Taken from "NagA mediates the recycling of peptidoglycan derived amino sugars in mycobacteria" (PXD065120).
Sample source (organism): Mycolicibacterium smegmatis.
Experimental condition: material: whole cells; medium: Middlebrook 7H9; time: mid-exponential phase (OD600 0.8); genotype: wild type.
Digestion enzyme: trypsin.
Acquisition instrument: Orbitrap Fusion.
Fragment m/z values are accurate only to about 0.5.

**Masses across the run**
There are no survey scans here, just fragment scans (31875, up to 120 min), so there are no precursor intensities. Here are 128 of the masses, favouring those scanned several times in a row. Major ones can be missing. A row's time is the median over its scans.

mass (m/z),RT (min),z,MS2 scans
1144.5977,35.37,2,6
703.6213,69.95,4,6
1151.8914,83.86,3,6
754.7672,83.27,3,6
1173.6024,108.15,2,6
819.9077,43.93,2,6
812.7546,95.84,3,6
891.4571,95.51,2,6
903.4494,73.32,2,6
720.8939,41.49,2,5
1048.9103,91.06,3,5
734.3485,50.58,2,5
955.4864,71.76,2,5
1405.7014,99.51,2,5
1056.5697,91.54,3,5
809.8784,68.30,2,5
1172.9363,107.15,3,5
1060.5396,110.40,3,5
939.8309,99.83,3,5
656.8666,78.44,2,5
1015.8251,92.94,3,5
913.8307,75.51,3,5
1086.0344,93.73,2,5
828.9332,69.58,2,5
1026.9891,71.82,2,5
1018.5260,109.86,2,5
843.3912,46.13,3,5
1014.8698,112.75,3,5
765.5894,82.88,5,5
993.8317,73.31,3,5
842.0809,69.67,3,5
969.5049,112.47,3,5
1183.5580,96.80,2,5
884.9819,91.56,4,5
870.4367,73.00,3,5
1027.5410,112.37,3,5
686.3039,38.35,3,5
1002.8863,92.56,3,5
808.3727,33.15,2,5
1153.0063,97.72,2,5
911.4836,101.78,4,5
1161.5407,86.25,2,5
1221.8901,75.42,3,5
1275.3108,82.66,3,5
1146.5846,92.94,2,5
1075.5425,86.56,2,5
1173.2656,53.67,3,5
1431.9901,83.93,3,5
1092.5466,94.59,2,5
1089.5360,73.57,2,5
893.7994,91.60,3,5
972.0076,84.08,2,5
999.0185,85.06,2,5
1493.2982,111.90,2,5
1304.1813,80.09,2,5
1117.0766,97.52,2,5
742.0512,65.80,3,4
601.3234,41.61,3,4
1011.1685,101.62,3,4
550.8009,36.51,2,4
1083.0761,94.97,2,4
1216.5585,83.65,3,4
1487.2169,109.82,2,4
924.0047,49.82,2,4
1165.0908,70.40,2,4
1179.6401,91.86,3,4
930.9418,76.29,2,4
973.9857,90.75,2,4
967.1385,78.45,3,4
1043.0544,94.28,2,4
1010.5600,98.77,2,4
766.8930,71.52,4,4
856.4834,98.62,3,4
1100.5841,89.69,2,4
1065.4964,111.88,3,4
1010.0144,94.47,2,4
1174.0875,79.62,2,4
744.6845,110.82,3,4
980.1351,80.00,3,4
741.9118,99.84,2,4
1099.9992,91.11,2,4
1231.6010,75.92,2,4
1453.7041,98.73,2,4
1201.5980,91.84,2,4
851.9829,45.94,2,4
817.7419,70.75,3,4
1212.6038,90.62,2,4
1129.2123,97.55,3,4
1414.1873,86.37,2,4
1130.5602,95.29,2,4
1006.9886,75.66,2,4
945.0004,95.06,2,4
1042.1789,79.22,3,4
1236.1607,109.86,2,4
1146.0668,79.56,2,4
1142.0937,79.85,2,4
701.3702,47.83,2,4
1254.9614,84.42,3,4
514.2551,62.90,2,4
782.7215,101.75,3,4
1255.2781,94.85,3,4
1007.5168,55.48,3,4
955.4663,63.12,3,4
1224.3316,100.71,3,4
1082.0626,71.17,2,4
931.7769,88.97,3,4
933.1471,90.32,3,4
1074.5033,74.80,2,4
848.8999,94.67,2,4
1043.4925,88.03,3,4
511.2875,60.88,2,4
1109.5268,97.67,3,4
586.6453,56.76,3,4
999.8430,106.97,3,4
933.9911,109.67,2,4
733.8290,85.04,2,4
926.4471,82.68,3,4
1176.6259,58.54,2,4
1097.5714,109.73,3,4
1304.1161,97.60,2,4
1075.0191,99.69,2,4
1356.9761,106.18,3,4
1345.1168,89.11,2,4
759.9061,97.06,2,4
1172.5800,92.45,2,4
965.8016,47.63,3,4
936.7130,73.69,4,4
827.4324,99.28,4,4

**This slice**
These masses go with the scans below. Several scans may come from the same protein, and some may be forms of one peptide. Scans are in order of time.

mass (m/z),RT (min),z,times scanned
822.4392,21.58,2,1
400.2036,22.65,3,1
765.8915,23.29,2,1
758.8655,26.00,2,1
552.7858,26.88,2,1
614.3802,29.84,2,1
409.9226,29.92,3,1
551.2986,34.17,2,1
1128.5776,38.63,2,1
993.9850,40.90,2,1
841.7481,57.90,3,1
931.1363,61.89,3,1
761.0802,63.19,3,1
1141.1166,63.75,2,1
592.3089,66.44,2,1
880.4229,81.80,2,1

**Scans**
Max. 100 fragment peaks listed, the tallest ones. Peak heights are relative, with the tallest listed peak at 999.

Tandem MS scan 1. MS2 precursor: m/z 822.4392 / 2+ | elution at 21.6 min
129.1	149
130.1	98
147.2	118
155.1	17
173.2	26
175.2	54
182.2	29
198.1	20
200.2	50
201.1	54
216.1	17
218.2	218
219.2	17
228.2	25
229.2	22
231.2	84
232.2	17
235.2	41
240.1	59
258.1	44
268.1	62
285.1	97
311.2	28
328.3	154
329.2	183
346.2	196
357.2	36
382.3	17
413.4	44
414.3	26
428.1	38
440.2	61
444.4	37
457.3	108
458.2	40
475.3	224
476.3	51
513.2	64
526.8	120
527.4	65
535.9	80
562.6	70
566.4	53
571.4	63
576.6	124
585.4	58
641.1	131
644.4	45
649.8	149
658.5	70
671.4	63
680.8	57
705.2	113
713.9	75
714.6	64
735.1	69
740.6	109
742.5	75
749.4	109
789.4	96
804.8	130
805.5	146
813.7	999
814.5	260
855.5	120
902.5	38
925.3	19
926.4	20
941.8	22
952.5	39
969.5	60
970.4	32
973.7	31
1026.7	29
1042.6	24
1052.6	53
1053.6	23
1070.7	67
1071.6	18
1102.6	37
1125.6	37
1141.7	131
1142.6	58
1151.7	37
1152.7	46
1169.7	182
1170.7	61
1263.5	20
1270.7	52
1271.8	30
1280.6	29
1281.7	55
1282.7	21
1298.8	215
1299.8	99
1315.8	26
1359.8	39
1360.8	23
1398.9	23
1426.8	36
Proposed peptides: {"QRKEEAINTVEQAK": "98%"}
Peak labels: y1-H2O 129.1 | y1 147.2 | y2-H2O 200.2 | y2-NH3 201.1 | y2 218.2 | b2-NH3 268.1 | b2 285.1 | y3-H2O 328.3 | y3-NH3 329.2 | y3 346.2 | b3 413.4 | y4-H2O 457.3 | y4 475.3 | y4 13C 476.3 | b9 2+ 535.9 | b11 2+ 649.8 | y6-NH3 658.5 | b5 671.4 | b6 742.5 | b13 2+ or y13-H2O 2+ 749.4 | y7 789.4 | parent-H2O 2+ 813.7 | b7 855.5 | y8 902.5 | b8-NH3 952.5 | b8 969.5 | b8 13C 970.4 | y9 973.7 | a9 1042.6 | b9-H2O 1052.6 | b9 1070.7 | b9 13C 1071.6 | y10 1102.6 | a10 1141.7 | b10-H2O 1151.7 | b10-NH3 1152.7 | b10 1169.7 | b10 13C 1170.7 | a11 1270.7 | b11-NH3 1281.7 | b11-NH3 13C 1282.7 | b11 1298.8 | b11 13C 1299.8 | y12 1359.8 | y12 13C 1360.8 | b12 1426.8

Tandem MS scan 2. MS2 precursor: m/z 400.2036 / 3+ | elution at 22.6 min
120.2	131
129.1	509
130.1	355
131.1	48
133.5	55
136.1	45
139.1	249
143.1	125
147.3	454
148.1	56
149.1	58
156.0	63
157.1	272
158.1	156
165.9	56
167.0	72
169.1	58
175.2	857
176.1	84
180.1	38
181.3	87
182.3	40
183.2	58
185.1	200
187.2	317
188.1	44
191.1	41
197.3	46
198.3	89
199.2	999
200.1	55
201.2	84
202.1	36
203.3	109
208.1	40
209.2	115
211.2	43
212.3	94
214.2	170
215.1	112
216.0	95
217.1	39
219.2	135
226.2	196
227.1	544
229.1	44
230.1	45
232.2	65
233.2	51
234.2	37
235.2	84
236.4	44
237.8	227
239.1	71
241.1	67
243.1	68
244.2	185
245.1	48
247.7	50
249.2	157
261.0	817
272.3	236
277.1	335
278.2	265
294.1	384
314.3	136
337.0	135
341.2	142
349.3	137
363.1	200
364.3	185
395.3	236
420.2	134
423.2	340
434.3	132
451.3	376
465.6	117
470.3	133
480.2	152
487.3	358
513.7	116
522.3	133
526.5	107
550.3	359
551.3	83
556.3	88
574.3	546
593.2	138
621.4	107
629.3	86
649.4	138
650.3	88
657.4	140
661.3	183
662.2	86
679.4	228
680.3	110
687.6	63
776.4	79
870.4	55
Proposed peptides: {"RHEPEVFER": "99%"}
Peak labels: F immonium 120.2 | a1 129.1 | y1-H2O 157.1 | y1 175.2 | b3 2+ 212.3 | y3 2+ 226.2 | b4 2+ 261.0 | b2 294.1 | b3 423.2 | y3 451.3 | y4 550.3 | y4 13C 551.3 | b5 649.4 | y5 679.4 | y5 13C 680.3 | y6 776.4

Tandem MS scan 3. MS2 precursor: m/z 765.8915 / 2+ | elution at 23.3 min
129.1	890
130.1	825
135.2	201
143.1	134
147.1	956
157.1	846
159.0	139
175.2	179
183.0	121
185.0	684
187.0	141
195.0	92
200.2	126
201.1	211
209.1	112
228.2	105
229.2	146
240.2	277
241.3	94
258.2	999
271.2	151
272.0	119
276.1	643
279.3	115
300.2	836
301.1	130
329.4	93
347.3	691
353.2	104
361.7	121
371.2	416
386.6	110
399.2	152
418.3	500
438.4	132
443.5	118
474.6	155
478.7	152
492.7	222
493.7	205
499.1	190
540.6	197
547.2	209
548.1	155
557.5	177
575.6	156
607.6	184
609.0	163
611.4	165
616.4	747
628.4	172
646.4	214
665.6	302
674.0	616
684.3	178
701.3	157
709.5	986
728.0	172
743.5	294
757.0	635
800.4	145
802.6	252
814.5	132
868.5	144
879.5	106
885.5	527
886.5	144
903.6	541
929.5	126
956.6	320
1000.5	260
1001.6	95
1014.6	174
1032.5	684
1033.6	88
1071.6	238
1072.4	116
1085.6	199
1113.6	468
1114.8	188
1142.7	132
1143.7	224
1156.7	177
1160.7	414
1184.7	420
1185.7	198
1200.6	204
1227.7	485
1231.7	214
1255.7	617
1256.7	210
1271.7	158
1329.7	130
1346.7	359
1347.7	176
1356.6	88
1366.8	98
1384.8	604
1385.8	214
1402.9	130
Proposed peptides: {"LADAQETRVEAAEK": "99%"}
Peak labels: y1-H2O 129.1 | y1 147.1 | a2 157.1 | y2 276.1 | b3 300.2 | y3 347.3 | b4-H2O 353.2 | b4 371.2 | y4 418.3 | b8 2+ or y8-H2O 2+ 443.5 | y5 547.2 | b6-NH3 611.4 | y11 2+ 616.4 | b6 or y6-H2O 628.4 | y6 646.4 | y12 2+ 674.0 | y13 2+ 709.5 | parent-H2O 2+ 757.0 | y7 802.6 | b8-NH3 868.5 | b8 885.5 | y8 903.6 | y9 1032.5 | y9 13C 1033.6 | a10 1085.6 | b10 1113.6 | b10 13C 1114.8 | y10-H2O 1142.7 | a11 1156.7 | y10 1160.7 | b11 1184.7 | b11 13C 1185.7 | y11 1231.7 | b12 1255.7 | b12 13C 1256.7 | y12-NH3 1329.7 | y12 1346.7 | y12 13C 1347.7 | b13 1384.8 | b13 13C 1385.8

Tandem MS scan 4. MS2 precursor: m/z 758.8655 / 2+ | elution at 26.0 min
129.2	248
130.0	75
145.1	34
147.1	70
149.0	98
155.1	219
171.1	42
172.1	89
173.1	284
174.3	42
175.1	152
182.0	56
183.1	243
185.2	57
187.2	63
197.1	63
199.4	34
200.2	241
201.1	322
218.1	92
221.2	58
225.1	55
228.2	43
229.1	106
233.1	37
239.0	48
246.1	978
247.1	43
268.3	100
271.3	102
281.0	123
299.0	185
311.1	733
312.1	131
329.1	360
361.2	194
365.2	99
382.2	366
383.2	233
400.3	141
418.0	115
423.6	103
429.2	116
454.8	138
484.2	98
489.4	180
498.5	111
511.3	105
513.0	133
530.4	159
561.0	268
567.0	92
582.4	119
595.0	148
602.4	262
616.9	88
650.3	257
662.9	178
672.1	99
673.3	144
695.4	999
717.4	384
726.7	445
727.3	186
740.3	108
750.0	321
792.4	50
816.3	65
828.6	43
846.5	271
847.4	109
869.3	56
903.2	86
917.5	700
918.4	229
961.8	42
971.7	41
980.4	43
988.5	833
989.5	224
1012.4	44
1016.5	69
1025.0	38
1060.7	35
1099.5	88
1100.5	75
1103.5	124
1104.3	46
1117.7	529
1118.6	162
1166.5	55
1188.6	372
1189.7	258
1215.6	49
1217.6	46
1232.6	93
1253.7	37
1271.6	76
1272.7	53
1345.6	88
Proposed peptides: {"EAQAEAAEDLKDAR": "99%"}
Peak labels: a2 173.1 | y1 175.1 | b2-H2O 183.1 | b2 201.1 | y2-H2O 228.2 | y2-NH3 229.1 | y2 246.1 | b3-H2O 311.1 | b3 329.1 | y3 361.2 | b4-H2O 382.2 | b4 400.3 | y4 489.4 | b5-H2O 511.3 | y11 2+ 595.0 | y5 602.4 | y6 717.4 | parent-H2O 2+ 750.0 | y7-H2O 828.6 | y7 846.5 | y7 13C 847.4 | y8 917.5 | y8 13C 918.4 | y9 988.5 | y9 13C 989.5 | y10 1117.7 | y10 13C 1118.6 | y11 1188.6 | y11 13C 1189.7 | b12-H2O 1253.7 | b12 1271.6 | b12 13C 1272.7

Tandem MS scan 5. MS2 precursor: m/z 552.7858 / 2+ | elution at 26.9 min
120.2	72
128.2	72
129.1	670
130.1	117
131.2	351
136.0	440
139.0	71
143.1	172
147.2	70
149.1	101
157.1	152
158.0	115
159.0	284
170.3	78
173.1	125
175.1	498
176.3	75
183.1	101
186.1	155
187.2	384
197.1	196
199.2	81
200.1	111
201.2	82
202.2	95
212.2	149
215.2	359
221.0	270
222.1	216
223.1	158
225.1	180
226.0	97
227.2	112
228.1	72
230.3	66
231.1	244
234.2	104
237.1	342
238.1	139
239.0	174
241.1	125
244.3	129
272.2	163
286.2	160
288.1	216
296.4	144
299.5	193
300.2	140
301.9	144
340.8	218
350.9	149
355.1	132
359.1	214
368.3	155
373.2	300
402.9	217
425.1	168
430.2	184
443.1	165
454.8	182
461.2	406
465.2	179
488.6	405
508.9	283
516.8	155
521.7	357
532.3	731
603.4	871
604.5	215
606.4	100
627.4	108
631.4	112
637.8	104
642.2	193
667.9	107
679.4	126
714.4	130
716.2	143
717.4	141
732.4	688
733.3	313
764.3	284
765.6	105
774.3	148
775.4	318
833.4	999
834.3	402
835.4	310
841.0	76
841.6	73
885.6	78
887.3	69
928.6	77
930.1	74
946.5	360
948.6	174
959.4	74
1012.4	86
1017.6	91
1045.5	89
Proposed peptides: {"SALTEAASAQR": "99%"}
Peak labels: a2 131.2 | b2 159.0 | y1 175.1 | a3 244.3 | b3 272.2 | b4-H2O 355.1 | b4 373.2 | y4 461.2 | y5 532.3 | y6 603.4 | y6 13C 604.5 | y7 732.4 | y7 13C 733.3 | y8 833.4 | y8 13C 834.3 | y9-H2O 928.6 | y9 946.5 | y10 1017.6

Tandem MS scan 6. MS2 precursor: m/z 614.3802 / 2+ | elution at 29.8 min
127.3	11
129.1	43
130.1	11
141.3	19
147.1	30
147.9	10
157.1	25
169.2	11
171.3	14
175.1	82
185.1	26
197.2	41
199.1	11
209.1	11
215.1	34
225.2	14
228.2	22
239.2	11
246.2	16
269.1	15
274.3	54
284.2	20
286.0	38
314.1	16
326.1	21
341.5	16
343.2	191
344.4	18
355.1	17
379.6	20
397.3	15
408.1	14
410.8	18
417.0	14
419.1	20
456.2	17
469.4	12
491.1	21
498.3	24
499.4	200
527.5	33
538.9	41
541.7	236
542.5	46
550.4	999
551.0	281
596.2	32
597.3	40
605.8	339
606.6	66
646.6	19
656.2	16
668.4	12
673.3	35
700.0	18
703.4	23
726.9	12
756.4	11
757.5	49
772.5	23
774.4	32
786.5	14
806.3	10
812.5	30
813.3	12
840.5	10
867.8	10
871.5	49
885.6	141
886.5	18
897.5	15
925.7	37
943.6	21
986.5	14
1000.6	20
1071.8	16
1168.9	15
Proposed peptides: {"RADIVLSGLRK": "99%"}
Peak labels: y1 147.1 | b2 228.2 | b3-NH3 326.1 | b3 343.2 | b10 2+ 541.7 | parent-H2O 2+ 605.8 | y6 673.3 | y7 772.5 | b8 812.5 | b8 13C 813.3 | y8 885.6 | y8 13C 886.5 | b9 925.7 | y9 1000.6

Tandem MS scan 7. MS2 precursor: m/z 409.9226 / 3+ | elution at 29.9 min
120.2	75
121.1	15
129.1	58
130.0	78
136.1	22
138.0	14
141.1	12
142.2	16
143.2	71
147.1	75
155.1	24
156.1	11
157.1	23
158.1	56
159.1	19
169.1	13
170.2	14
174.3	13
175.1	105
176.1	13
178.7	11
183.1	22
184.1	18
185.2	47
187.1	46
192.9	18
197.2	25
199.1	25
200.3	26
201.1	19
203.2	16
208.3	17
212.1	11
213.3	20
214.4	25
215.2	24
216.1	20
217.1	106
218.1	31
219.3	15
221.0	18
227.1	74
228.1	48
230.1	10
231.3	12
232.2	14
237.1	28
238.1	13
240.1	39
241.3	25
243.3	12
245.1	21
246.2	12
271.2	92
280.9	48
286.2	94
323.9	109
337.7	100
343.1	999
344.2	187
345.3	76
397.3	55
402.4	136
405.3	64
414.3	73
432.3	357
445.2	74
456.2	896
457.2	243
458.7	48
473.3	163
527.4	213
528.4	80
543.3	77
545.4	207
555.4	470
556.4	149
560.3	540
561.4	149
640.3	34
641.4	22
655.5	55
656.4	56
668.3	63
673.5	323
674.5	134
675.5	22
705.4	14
The same neutral mass as scan 6, at another charge and at about the same time. Recurring here: scan 6's b3, y1 and y6.
Proposed peptides: {"RADIVLSGLRK": "99%"}
Peak labels: y1-NH3 130.0 | y1 147.1 | y2-NH3 286.2 | y6 2+ 337.7 | b3 343.1 | b4 456.2 | b4 13C 457.2 | y4 473.3 | b5 555.4 | b5 13C 556.4 | y5 560.3 | y5 13C 561.4 | b6 668.3 | y6 673.5 | y6 13C 674.5

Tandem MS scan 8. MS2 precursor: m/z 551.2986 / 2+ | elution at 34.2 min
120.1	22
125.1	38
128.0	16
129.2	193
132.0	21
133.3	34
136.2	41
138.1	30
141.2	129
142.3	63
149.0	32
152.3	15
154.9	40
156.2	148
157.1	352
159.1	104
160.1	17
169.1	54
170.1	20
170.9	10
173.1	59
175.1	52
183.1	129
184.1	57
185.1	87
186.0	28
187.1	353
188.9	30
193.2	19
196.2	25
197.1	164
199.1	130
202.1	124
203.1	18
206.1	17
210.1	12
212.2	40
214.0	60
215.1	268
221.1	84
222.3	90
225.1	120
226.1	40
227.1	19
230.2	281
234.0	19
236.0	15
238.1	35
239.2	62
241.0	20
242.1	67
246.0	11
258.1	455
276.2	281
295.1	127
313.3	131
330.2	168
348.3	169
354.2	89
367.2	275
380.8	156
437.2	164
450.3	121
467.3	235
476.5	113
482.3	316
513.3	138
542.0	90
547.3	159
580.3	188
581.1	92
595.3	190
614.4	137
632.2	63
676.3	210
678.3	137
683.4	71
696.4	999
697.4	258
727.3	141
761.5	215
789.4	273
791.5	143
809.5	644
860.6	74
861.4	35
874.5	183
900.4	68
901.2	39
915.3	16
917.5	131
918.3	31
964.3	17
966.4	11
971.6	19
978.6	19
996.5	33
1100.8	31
Proposed peptides: {"AIQLEAEATR": "99%"}
Peak labels: a2 or y1-H2O 157.1 | y1 175.1 | b2 185.1 | y2-H2O 258.1 | y2 276.2 | b3-H2O 295.1 | b3 313.3 | y5 547.3 | y6 676.3 | y7 789.4 | y8-NH3 900.4 | y8-NH3 13C 901.2 | y8 917.5 | y8 13C 918.3

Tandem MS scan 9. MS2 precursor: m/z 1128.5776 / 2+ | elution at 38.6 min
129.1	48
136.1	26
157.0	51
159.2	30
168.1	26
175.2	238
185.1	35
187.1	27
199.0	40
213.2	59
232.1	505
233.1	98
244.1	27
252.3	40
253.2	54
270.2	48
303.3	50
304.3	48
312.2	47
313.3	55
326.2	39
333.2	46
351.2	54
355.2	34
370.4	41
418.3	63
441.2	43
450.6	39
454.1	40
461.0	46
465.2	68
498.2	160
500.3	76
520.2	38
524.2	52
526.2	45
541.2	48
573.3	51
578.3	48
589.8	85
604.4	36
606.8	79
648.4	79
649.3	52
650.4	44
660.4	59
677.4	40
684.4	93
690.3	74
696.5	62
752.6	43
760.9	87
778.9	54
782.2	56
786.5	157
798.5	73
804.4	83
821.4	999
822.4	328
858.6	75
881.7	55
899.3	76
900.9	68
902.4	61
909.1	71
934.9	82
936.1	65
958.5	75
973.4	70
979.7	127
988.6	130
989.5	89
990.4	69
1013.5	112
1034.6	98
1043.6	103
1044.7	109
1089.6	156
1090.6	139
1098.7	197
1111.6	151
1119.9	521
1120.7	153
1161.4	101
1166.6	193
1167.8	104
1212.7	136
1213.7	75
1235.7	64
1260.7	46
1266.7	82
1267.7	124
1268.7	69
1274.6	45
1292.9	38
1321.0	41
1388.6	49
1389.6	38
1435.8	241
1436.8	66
Proposed peptides: {"IRETIAALGGLPGADHGEHEGR": "99%"}
Peak labels: y1-H2O 157.0 | y1 175.2 | y2 232.1 | b2-H2O 252.3 | b2-NH3 253.2 | b2 270.2 | y4 498.2 | b4 500.3 | b6 or y6 684.4 | y7-NH3 804.4 | y7 821.4 | y7 13C 822.4 | parent-H2O 2+ 1119.9 | y11 1161.4 | y12 1274.6 | y14 1388.6 | y14 13C 1389.6 | b15 1435.8 | b15 13C 1436.8

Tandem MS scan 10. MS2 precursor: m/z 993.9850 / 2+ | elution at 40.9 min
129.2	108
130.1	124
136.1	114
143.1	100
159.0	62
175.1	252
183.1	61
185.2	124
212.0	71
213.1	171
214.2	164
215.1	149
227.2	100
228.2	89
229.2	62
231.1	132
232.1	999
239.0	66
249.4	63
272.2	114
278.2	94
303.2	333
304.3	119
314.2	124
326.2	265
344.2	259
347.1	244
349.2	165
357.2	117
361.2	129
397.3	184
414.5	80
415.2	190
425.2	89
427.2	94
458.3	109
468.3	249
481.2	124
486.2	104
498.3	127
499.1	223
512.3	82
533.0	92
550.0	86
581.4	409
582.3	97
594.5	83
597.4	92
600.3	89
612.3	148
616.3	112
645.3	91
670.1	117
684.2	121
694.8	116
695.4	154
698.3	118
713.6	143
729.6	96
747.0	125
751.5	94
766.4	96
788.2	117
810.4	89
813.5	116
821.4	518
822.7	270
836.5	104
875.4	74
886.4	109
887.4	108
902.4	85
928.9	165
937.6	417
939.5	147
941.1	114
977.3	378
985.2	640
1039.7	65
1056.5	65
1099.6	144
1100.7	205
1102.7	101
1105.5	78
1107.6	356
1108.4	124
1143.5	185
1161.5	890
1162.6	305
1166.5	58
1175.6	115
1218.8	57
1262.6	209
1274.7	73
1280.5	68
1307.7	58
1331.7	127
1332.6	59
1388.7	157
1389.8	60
Compared with scan 9, the neutral mass is about 269.19 Da lighter. Shared peaks include scan 9's y1, y2, y4, y7, y11, y12 and y14. Shifted by that mass: that scan's b4 to 231.1 (b2 here), b15 to 1166.5 (b13 here).
Proposed peptides: {"ETIAALGGLPGADHGEHEGR": "99%"}
Peak labels: y1 175.1 | b2-H2O 213.1 | b2 231.1 | y2 232.1 | b3-H2O 326.2 | b3 344.2 | y3 361.2 | b4-H2O 397.3 | b4 415.2 | a5 458.3 | b5-H2O 468.3 | y4-NH3 481.2 | b5 486.2 | y4 498.3 | b6-H2O or y11 2+ 581.4 | y6 684.2 | y14 2+ 694.8 | b8-H2O 695.4 | b8 713.6 | y15 2+ 751.5 | y7 821.4 | parent-H2O 2+ 985.2 | y11-H2O 1143.5 | y11 1161.5 | y11 13C 1162.6 | b13 1166.5 | y12 1274.7 | y13 1331.7 | y13 13C 1332.6 | y14 1388.7 | y14 13C 1389.8

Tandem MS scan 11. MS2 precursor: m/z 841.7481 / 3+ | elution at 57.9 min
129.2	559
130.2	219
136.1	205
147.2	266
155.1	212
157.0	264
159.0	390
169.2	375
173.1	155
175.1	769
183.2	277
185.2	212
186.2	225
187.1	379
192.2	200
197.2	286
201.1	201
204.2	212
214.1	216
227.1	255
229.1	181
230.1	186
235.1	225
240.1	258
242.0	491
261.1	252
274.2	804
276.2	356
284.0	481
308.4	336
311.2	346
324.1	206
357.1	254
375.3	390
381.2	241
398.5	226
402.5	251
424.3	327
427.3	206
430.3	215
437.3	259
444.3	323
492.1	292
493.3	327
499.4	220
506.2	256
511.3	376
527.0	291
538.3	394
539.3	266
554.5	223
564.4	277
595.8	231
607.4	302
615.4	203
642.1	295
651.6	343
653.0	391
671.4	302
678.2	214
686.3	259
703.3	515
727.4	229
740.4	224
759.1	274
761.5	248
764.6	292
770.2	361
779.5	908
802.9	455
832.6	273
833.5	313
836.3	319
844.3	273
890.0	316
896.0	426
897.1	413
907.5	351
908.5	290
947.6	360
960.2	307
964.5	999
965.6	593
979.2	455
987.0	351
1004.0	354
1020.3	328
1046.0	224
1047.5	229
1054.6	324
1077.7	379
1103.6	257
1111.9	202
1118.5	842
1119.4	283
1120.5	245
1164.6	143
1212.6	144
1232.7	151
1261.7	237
Proposed peptides: {"YDSLM[Oxidation]AHAAAAPGSSLGQQIYVTR": "99%"}
Peak labels: Y immonium 136.1 | y1 175.1 | b2-H2O 261.1 | y2 276.2 | y3 375.3 | y4 538.3 | y5 651.6 | y13 2+ 703.3 | y6-H2O 761.5 | y6 779.5 | y7 907.5 | y8 964.5 | y8 13C 965.6 | b10 1047.5 | y9 1077.7 | b11 1118.5 | b11 13C 1119.4 | y10 1164.6

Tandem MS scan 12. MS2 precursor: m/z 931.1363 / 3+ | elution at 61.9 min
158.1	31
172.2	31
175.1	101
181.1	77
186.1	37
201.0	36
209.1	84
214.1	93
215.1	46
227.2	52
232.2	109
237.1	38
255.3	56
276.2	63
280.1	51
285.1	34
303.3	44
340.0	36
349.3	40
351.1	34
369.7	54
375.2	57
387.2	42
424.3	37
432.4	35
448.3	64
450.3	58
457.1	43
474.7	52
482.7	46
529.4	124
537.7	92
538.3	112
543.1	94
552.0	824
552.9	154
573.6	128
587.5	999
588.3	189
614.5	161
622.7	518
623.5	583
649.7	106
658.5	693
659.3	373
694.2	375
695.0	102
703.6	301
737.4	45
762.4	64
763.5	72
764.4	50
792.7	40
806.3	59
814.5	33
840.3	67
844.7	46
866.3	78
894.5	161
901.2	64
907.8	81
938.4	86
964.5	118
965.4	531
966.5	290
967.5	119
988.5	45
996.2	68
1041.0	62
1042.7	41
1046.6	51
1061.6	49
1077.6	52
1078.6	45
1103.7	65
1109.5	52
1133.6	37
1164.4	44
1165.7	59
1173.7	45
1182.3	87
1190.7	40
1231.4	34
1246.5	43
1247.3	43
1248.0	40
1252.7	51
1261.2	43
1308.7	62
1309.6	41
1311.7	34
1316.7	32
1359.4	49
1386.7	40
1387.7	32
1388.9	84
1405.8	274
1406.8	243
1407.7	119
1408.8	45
Relative to scan 11, the neutral mass is about 268.16 Da heavier. Recurring here: that scan's y1, y2, y3, y4, y8, y9 and y13 2+. Shifted by that mass: scan 11's b11 to 1386.7 (b13 here).
Proposed peptides: {"QRYDSLMAHAAAAPGSSLGQQIYVTR": "99%"}
Peak labels: y1-NH3 158.1 | y1 175.1 | y2 276.2 | b2 285.1 | y3 375.2 | b3 448.3 | y4 538.3 | b9 2+ 552.0 | b10 2+ 587.5 | b11 2+ 622.7 | b12 2+ 658.5 | b13 2+ 694.2 | y13 2+ 703.6 | b6 763.5 | b16 2+ 814.5 | b7 894.5 | y8 964.5 | b8 965.4 | b8 13C 966.5 | y9 1077.6 | y9 13C 1078.6 | b10 1173.7 | y12 1308.7 | y12 13C 1309.6 | b13 1386.7 | b13 13C 1387.7 | y13 1405.8 | y13 13C 1406.8

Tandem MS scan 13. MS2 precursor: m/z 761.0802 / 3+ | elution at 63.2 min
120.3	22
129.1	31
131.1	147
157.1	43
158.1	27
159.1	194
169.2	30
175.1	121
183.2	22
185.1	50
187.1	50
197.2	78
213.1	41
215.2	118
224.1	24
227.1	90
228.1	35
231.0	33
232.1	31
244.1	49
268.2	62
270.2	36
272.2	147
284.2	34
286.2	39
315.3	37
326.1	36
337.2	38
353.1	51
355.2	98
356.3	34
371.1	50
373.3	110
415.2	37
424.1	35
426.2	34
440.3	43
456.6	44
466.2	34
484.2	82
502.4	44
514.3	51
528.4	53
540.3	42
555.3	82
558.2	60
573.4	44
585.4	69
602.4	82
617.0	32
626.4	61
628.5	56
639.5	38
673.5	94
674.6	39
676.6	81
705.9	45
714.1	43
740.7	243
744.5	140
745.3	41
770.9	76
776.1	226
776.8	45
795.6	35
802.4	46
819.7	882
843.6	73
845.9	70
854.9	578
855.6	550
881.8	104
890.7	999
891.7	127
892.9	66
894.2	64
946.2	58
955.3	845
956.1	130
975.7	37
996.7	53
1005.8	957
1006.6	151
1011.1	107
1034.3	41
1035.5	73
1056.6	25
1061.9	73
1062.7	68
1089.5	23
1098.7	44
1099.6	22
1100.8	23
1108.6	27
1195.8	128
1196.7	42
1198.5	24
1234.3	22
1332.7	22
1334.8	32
Against scan 5, this peptide measures about 1176.66 Da heavier. The peaks in common include that scan's b2, b3, b4 and y1.
Proposed peptides: {"SALTEAASAQRPSPAVAAALSGVR": "99%"}
Peak labels: a2 131.1 | b2 159.1 | y1 175.1 | a3 244.1 | b3 272.2 | b4-H2O 355.2 | b4-H2O 13C 356.3 | b4 373.3 | b5-H2O 484.2 | b5 502.4 | y5-NH3 514.3 | b6-H2O 555.3 | b6 573.4 | y6-NH3 585.4 | y6 602.4 | y7 673.5 | y7 13C 674.6 | y14 2+ 676.6 | y15 2+ 740.7 | y8 744.5 | y8 13C 745.3 | y16 2+ 776.1 | b9 802.4 | y17 2+ 819.7 | y9 843.6 | y18 2+ 854.9 | y19-H2O 2+ 881.8 | y19 2+ 890.7 | y20 2+ 955.3 | y21 2+ 1005.8 | y12 1098.7 | y12 13C 1099.6 | y13 1195.8 | y13 13C 1196.7

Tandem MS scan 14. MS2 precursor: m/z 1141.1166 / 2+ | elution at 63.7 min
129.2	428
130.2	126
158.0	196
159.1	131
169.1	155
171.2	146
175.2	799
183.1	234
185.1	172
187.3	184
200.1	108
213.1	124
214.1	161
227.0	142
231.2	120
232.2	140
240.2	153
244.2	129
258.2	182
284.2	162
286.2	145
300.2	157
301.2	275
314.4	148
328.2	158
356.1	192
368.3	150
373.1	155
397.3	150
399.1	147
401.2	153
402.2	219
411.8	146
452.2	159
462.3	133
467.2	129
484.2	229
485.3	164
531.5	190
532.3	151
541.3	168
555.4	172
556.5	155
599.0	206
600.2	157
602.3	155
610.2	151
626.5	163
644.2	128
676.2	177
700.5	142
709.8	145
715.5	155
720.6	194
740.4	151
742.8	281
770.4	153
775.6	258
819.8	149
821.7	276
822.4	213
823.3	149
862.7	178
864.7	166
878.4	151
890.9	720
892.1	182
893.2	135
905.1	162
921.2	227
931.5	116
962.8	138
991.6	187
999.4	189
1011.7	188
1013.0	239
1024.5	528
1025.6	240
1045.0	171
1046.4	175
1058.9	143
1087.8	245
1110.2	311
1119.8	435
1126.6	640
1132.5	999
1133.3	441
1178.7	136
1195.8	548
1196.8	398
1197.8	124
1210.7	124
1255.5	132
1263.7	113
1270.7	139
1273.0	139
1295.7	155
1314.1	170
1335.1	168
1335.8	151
Same neutral mass as scan 13, at another charge. Shared peaks include that scan's b4, y1, y6, y13 and y19 2+.
Proposed peptides: {"SALTEAASAQRPSPAVAAALSGVR": "99%"}
Peak labels: y1-NH3 158.0 | y1 175.2 | a3 244.2 | b4 373.1 | y4-NH3 401.2 | b5-H2O 484.2 | y5 531.5 | b6-H2O 555.4 | y6 602.3 | b7 644.2 | y19 2+ 890.9 | y11 1011.7 | parent-H2O 2+ 1132.5 | y13 1195.8 | y13 13C 1196.8 | b13 1270.7

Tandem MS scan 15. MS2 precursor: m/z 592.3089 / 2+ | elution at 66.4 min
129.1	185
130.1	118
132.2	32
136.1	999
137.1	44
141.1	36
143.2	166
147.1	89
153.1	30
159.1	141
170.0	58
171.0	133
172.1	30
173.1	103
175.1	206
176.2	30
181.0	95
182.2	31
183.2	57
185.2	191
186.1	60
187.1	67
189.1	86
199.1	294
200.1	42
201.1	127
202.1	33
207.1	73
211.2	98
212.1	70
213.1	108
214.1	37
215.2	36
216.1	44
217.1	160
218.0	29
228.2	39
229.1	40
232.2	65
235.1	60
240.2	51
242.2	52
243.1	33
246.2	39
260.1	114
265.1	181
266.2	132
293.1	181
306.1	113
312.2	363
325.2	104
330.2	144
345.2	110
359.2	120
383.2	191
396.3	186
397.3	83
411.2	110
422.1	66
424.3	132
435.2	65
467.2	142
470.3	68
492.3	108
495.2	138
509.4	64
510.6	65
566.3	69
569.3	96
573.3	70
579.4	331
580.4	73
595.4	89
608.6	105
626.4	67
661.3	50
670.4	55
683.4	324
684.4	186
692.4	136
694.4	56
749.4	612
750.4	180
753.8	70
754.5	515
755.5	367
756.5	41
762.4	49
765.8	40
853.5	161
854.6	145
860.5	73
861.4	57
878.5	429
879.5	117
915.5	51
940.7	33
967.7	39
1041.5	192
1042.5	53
Proposed peptides: {"AAYEGISFGIR": "98%"}
Peak labels: Y immonium 136.1 | b2 143.2 | y1 175.1 | b3 306.1 | y3 345.2 | b4 435.2 | y4 492.3 | y5 579.4 | y5 13C 580.4 | b7 or y6 692.4 | y7 749.4 | y7 13C 750.4 | y8-H2O 860.5 | y8 878.5 | y8 13C 879.5 | y9 1041.5 | y9 13C 1042.5

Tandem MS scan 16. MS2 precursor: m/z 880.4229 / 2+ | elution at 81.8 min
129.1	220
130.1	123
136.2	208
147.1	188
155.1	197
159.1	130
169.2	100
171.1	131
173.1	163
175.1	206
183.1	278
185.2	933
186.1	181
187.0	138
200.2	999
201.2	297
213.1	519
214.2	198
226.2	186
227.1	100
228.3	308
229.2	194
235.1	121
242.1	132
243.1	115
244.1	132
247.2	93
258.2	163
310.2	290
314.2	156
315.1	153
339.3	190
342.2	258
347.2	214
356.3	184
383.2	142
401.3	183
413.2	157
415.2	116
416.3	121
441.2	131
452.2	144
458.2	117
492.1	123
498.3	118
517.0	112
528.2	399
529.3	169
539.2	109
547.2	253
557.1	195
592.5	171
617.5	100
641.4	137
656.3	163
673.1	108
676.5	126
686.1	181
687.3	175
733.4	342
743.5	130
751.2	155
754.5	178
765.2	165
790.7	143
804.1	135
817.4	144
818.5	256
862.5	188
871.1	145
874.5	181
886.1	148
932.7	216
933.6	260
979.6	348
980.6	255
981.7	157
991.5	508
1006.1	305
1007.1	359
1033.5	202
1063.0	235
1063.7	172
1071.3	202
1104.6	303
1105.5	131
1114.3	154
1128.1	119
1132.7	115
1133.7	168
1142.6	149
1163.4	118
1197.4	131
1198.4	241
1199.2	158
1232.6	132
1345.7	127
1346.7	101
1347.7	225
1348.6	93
Proposed peptides: {"IVEADQIEEWAEAEK": "99%"}
Peak labels: y1-H2O 129.1 | y1 147.1 | W immonium 159.1 | a2 185.2 | b2 213.1 | y2-H2O 258.2 | a3 314.2 | b3 342.2 | y3 347.2 | b4 413.2 | b5 528.2 | b5 13C 529.3 | y5 547.2 | b6 656.3 | y6 733.4 | y7 862.5 | y8 991.5 | y9 1104.6 | y9 13C 1105.5 | y10 1232.6 | y11 1347.7 | y11 13C 1348.6

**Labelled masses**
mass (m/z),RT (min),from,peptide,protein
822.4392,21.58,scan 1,QRKEEAINTVEQAK,IF2 family translation initiation factor (I7FA18)
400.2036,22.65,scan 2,RHEPEVFER,xylB
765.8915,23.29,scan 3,LADAQETRVEAAEK,IF2 family translation initiation factor (I7FA18)
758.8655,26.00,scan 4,EAQAEAAEDLKDAR,IF2 family translation initiation factor (I7FA18)
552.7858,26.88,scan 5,SALTEAASAQR,FHA domain containing protein (I7FGU0)
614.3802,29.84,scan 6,RADIVLSGLRK,FHA domain containing protein (I7FGU0)
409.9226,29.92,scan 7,RADIVLSGLRK,FHA domain containing protein (I7FGU0)
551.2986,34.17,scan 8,AIQLEAEATR,IF2 family translation initiation factor (I7FA18)
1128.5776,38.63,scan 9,IRETIAALGGLPGADHGEHEGR,FHA domain containing protein (I7FGU0)
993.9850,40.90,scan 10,ETIAALGGLPGADHGEHEGR,FHA domain containing protein (I7FGU0)
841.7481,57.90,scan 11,YDSLM[Oxidation]AHAAAAPGSSLGQQIYVTR,FHA domain containing protein (I7FGU0)
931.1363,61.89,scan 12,QRYDSLMAHAAAAPGSSLGQQIYVTR,FHA domain containing protein (I7FGU0)
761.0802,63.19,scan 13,SALTEAASAQRPSPAVAAALSGVR,FHA domain containing protein (I7FGU0)
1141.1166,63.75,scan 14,SALTEAASAQRPSPAVAAALSGVR,FHA domain containing protein (I7FGU0)
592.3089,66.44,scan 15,AAYEGISFGIR,xylB
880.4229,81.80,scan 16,IVEADQIEEWAEAEK,IF2 family translation initiation factor (I7FA18)

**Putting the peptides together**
- Scans 1, 3, 4, 8 and 16: 5 peptides of IF2 family translation initiation factor (MSMEI_1908, I7FA18). These scans cover residues 82-91, 102-115, 167-180 and 188-216 of its 220 residues.
- Scans 2 and 15: 2 peptides of Carbohydrate kinase FGGY (xylB, I7G8X4). These scans cover residues 144-152 and 370-380 of its 493 residues.
- Scans 5, 6, 7, 9, 10, 11, 12, 13 and 14: 7 peptides of FHA domain containing protein (MSMEI_1595, I7FGU0). These scans cover residues 43-53, 56-105 and 143-164 of its 199 residues.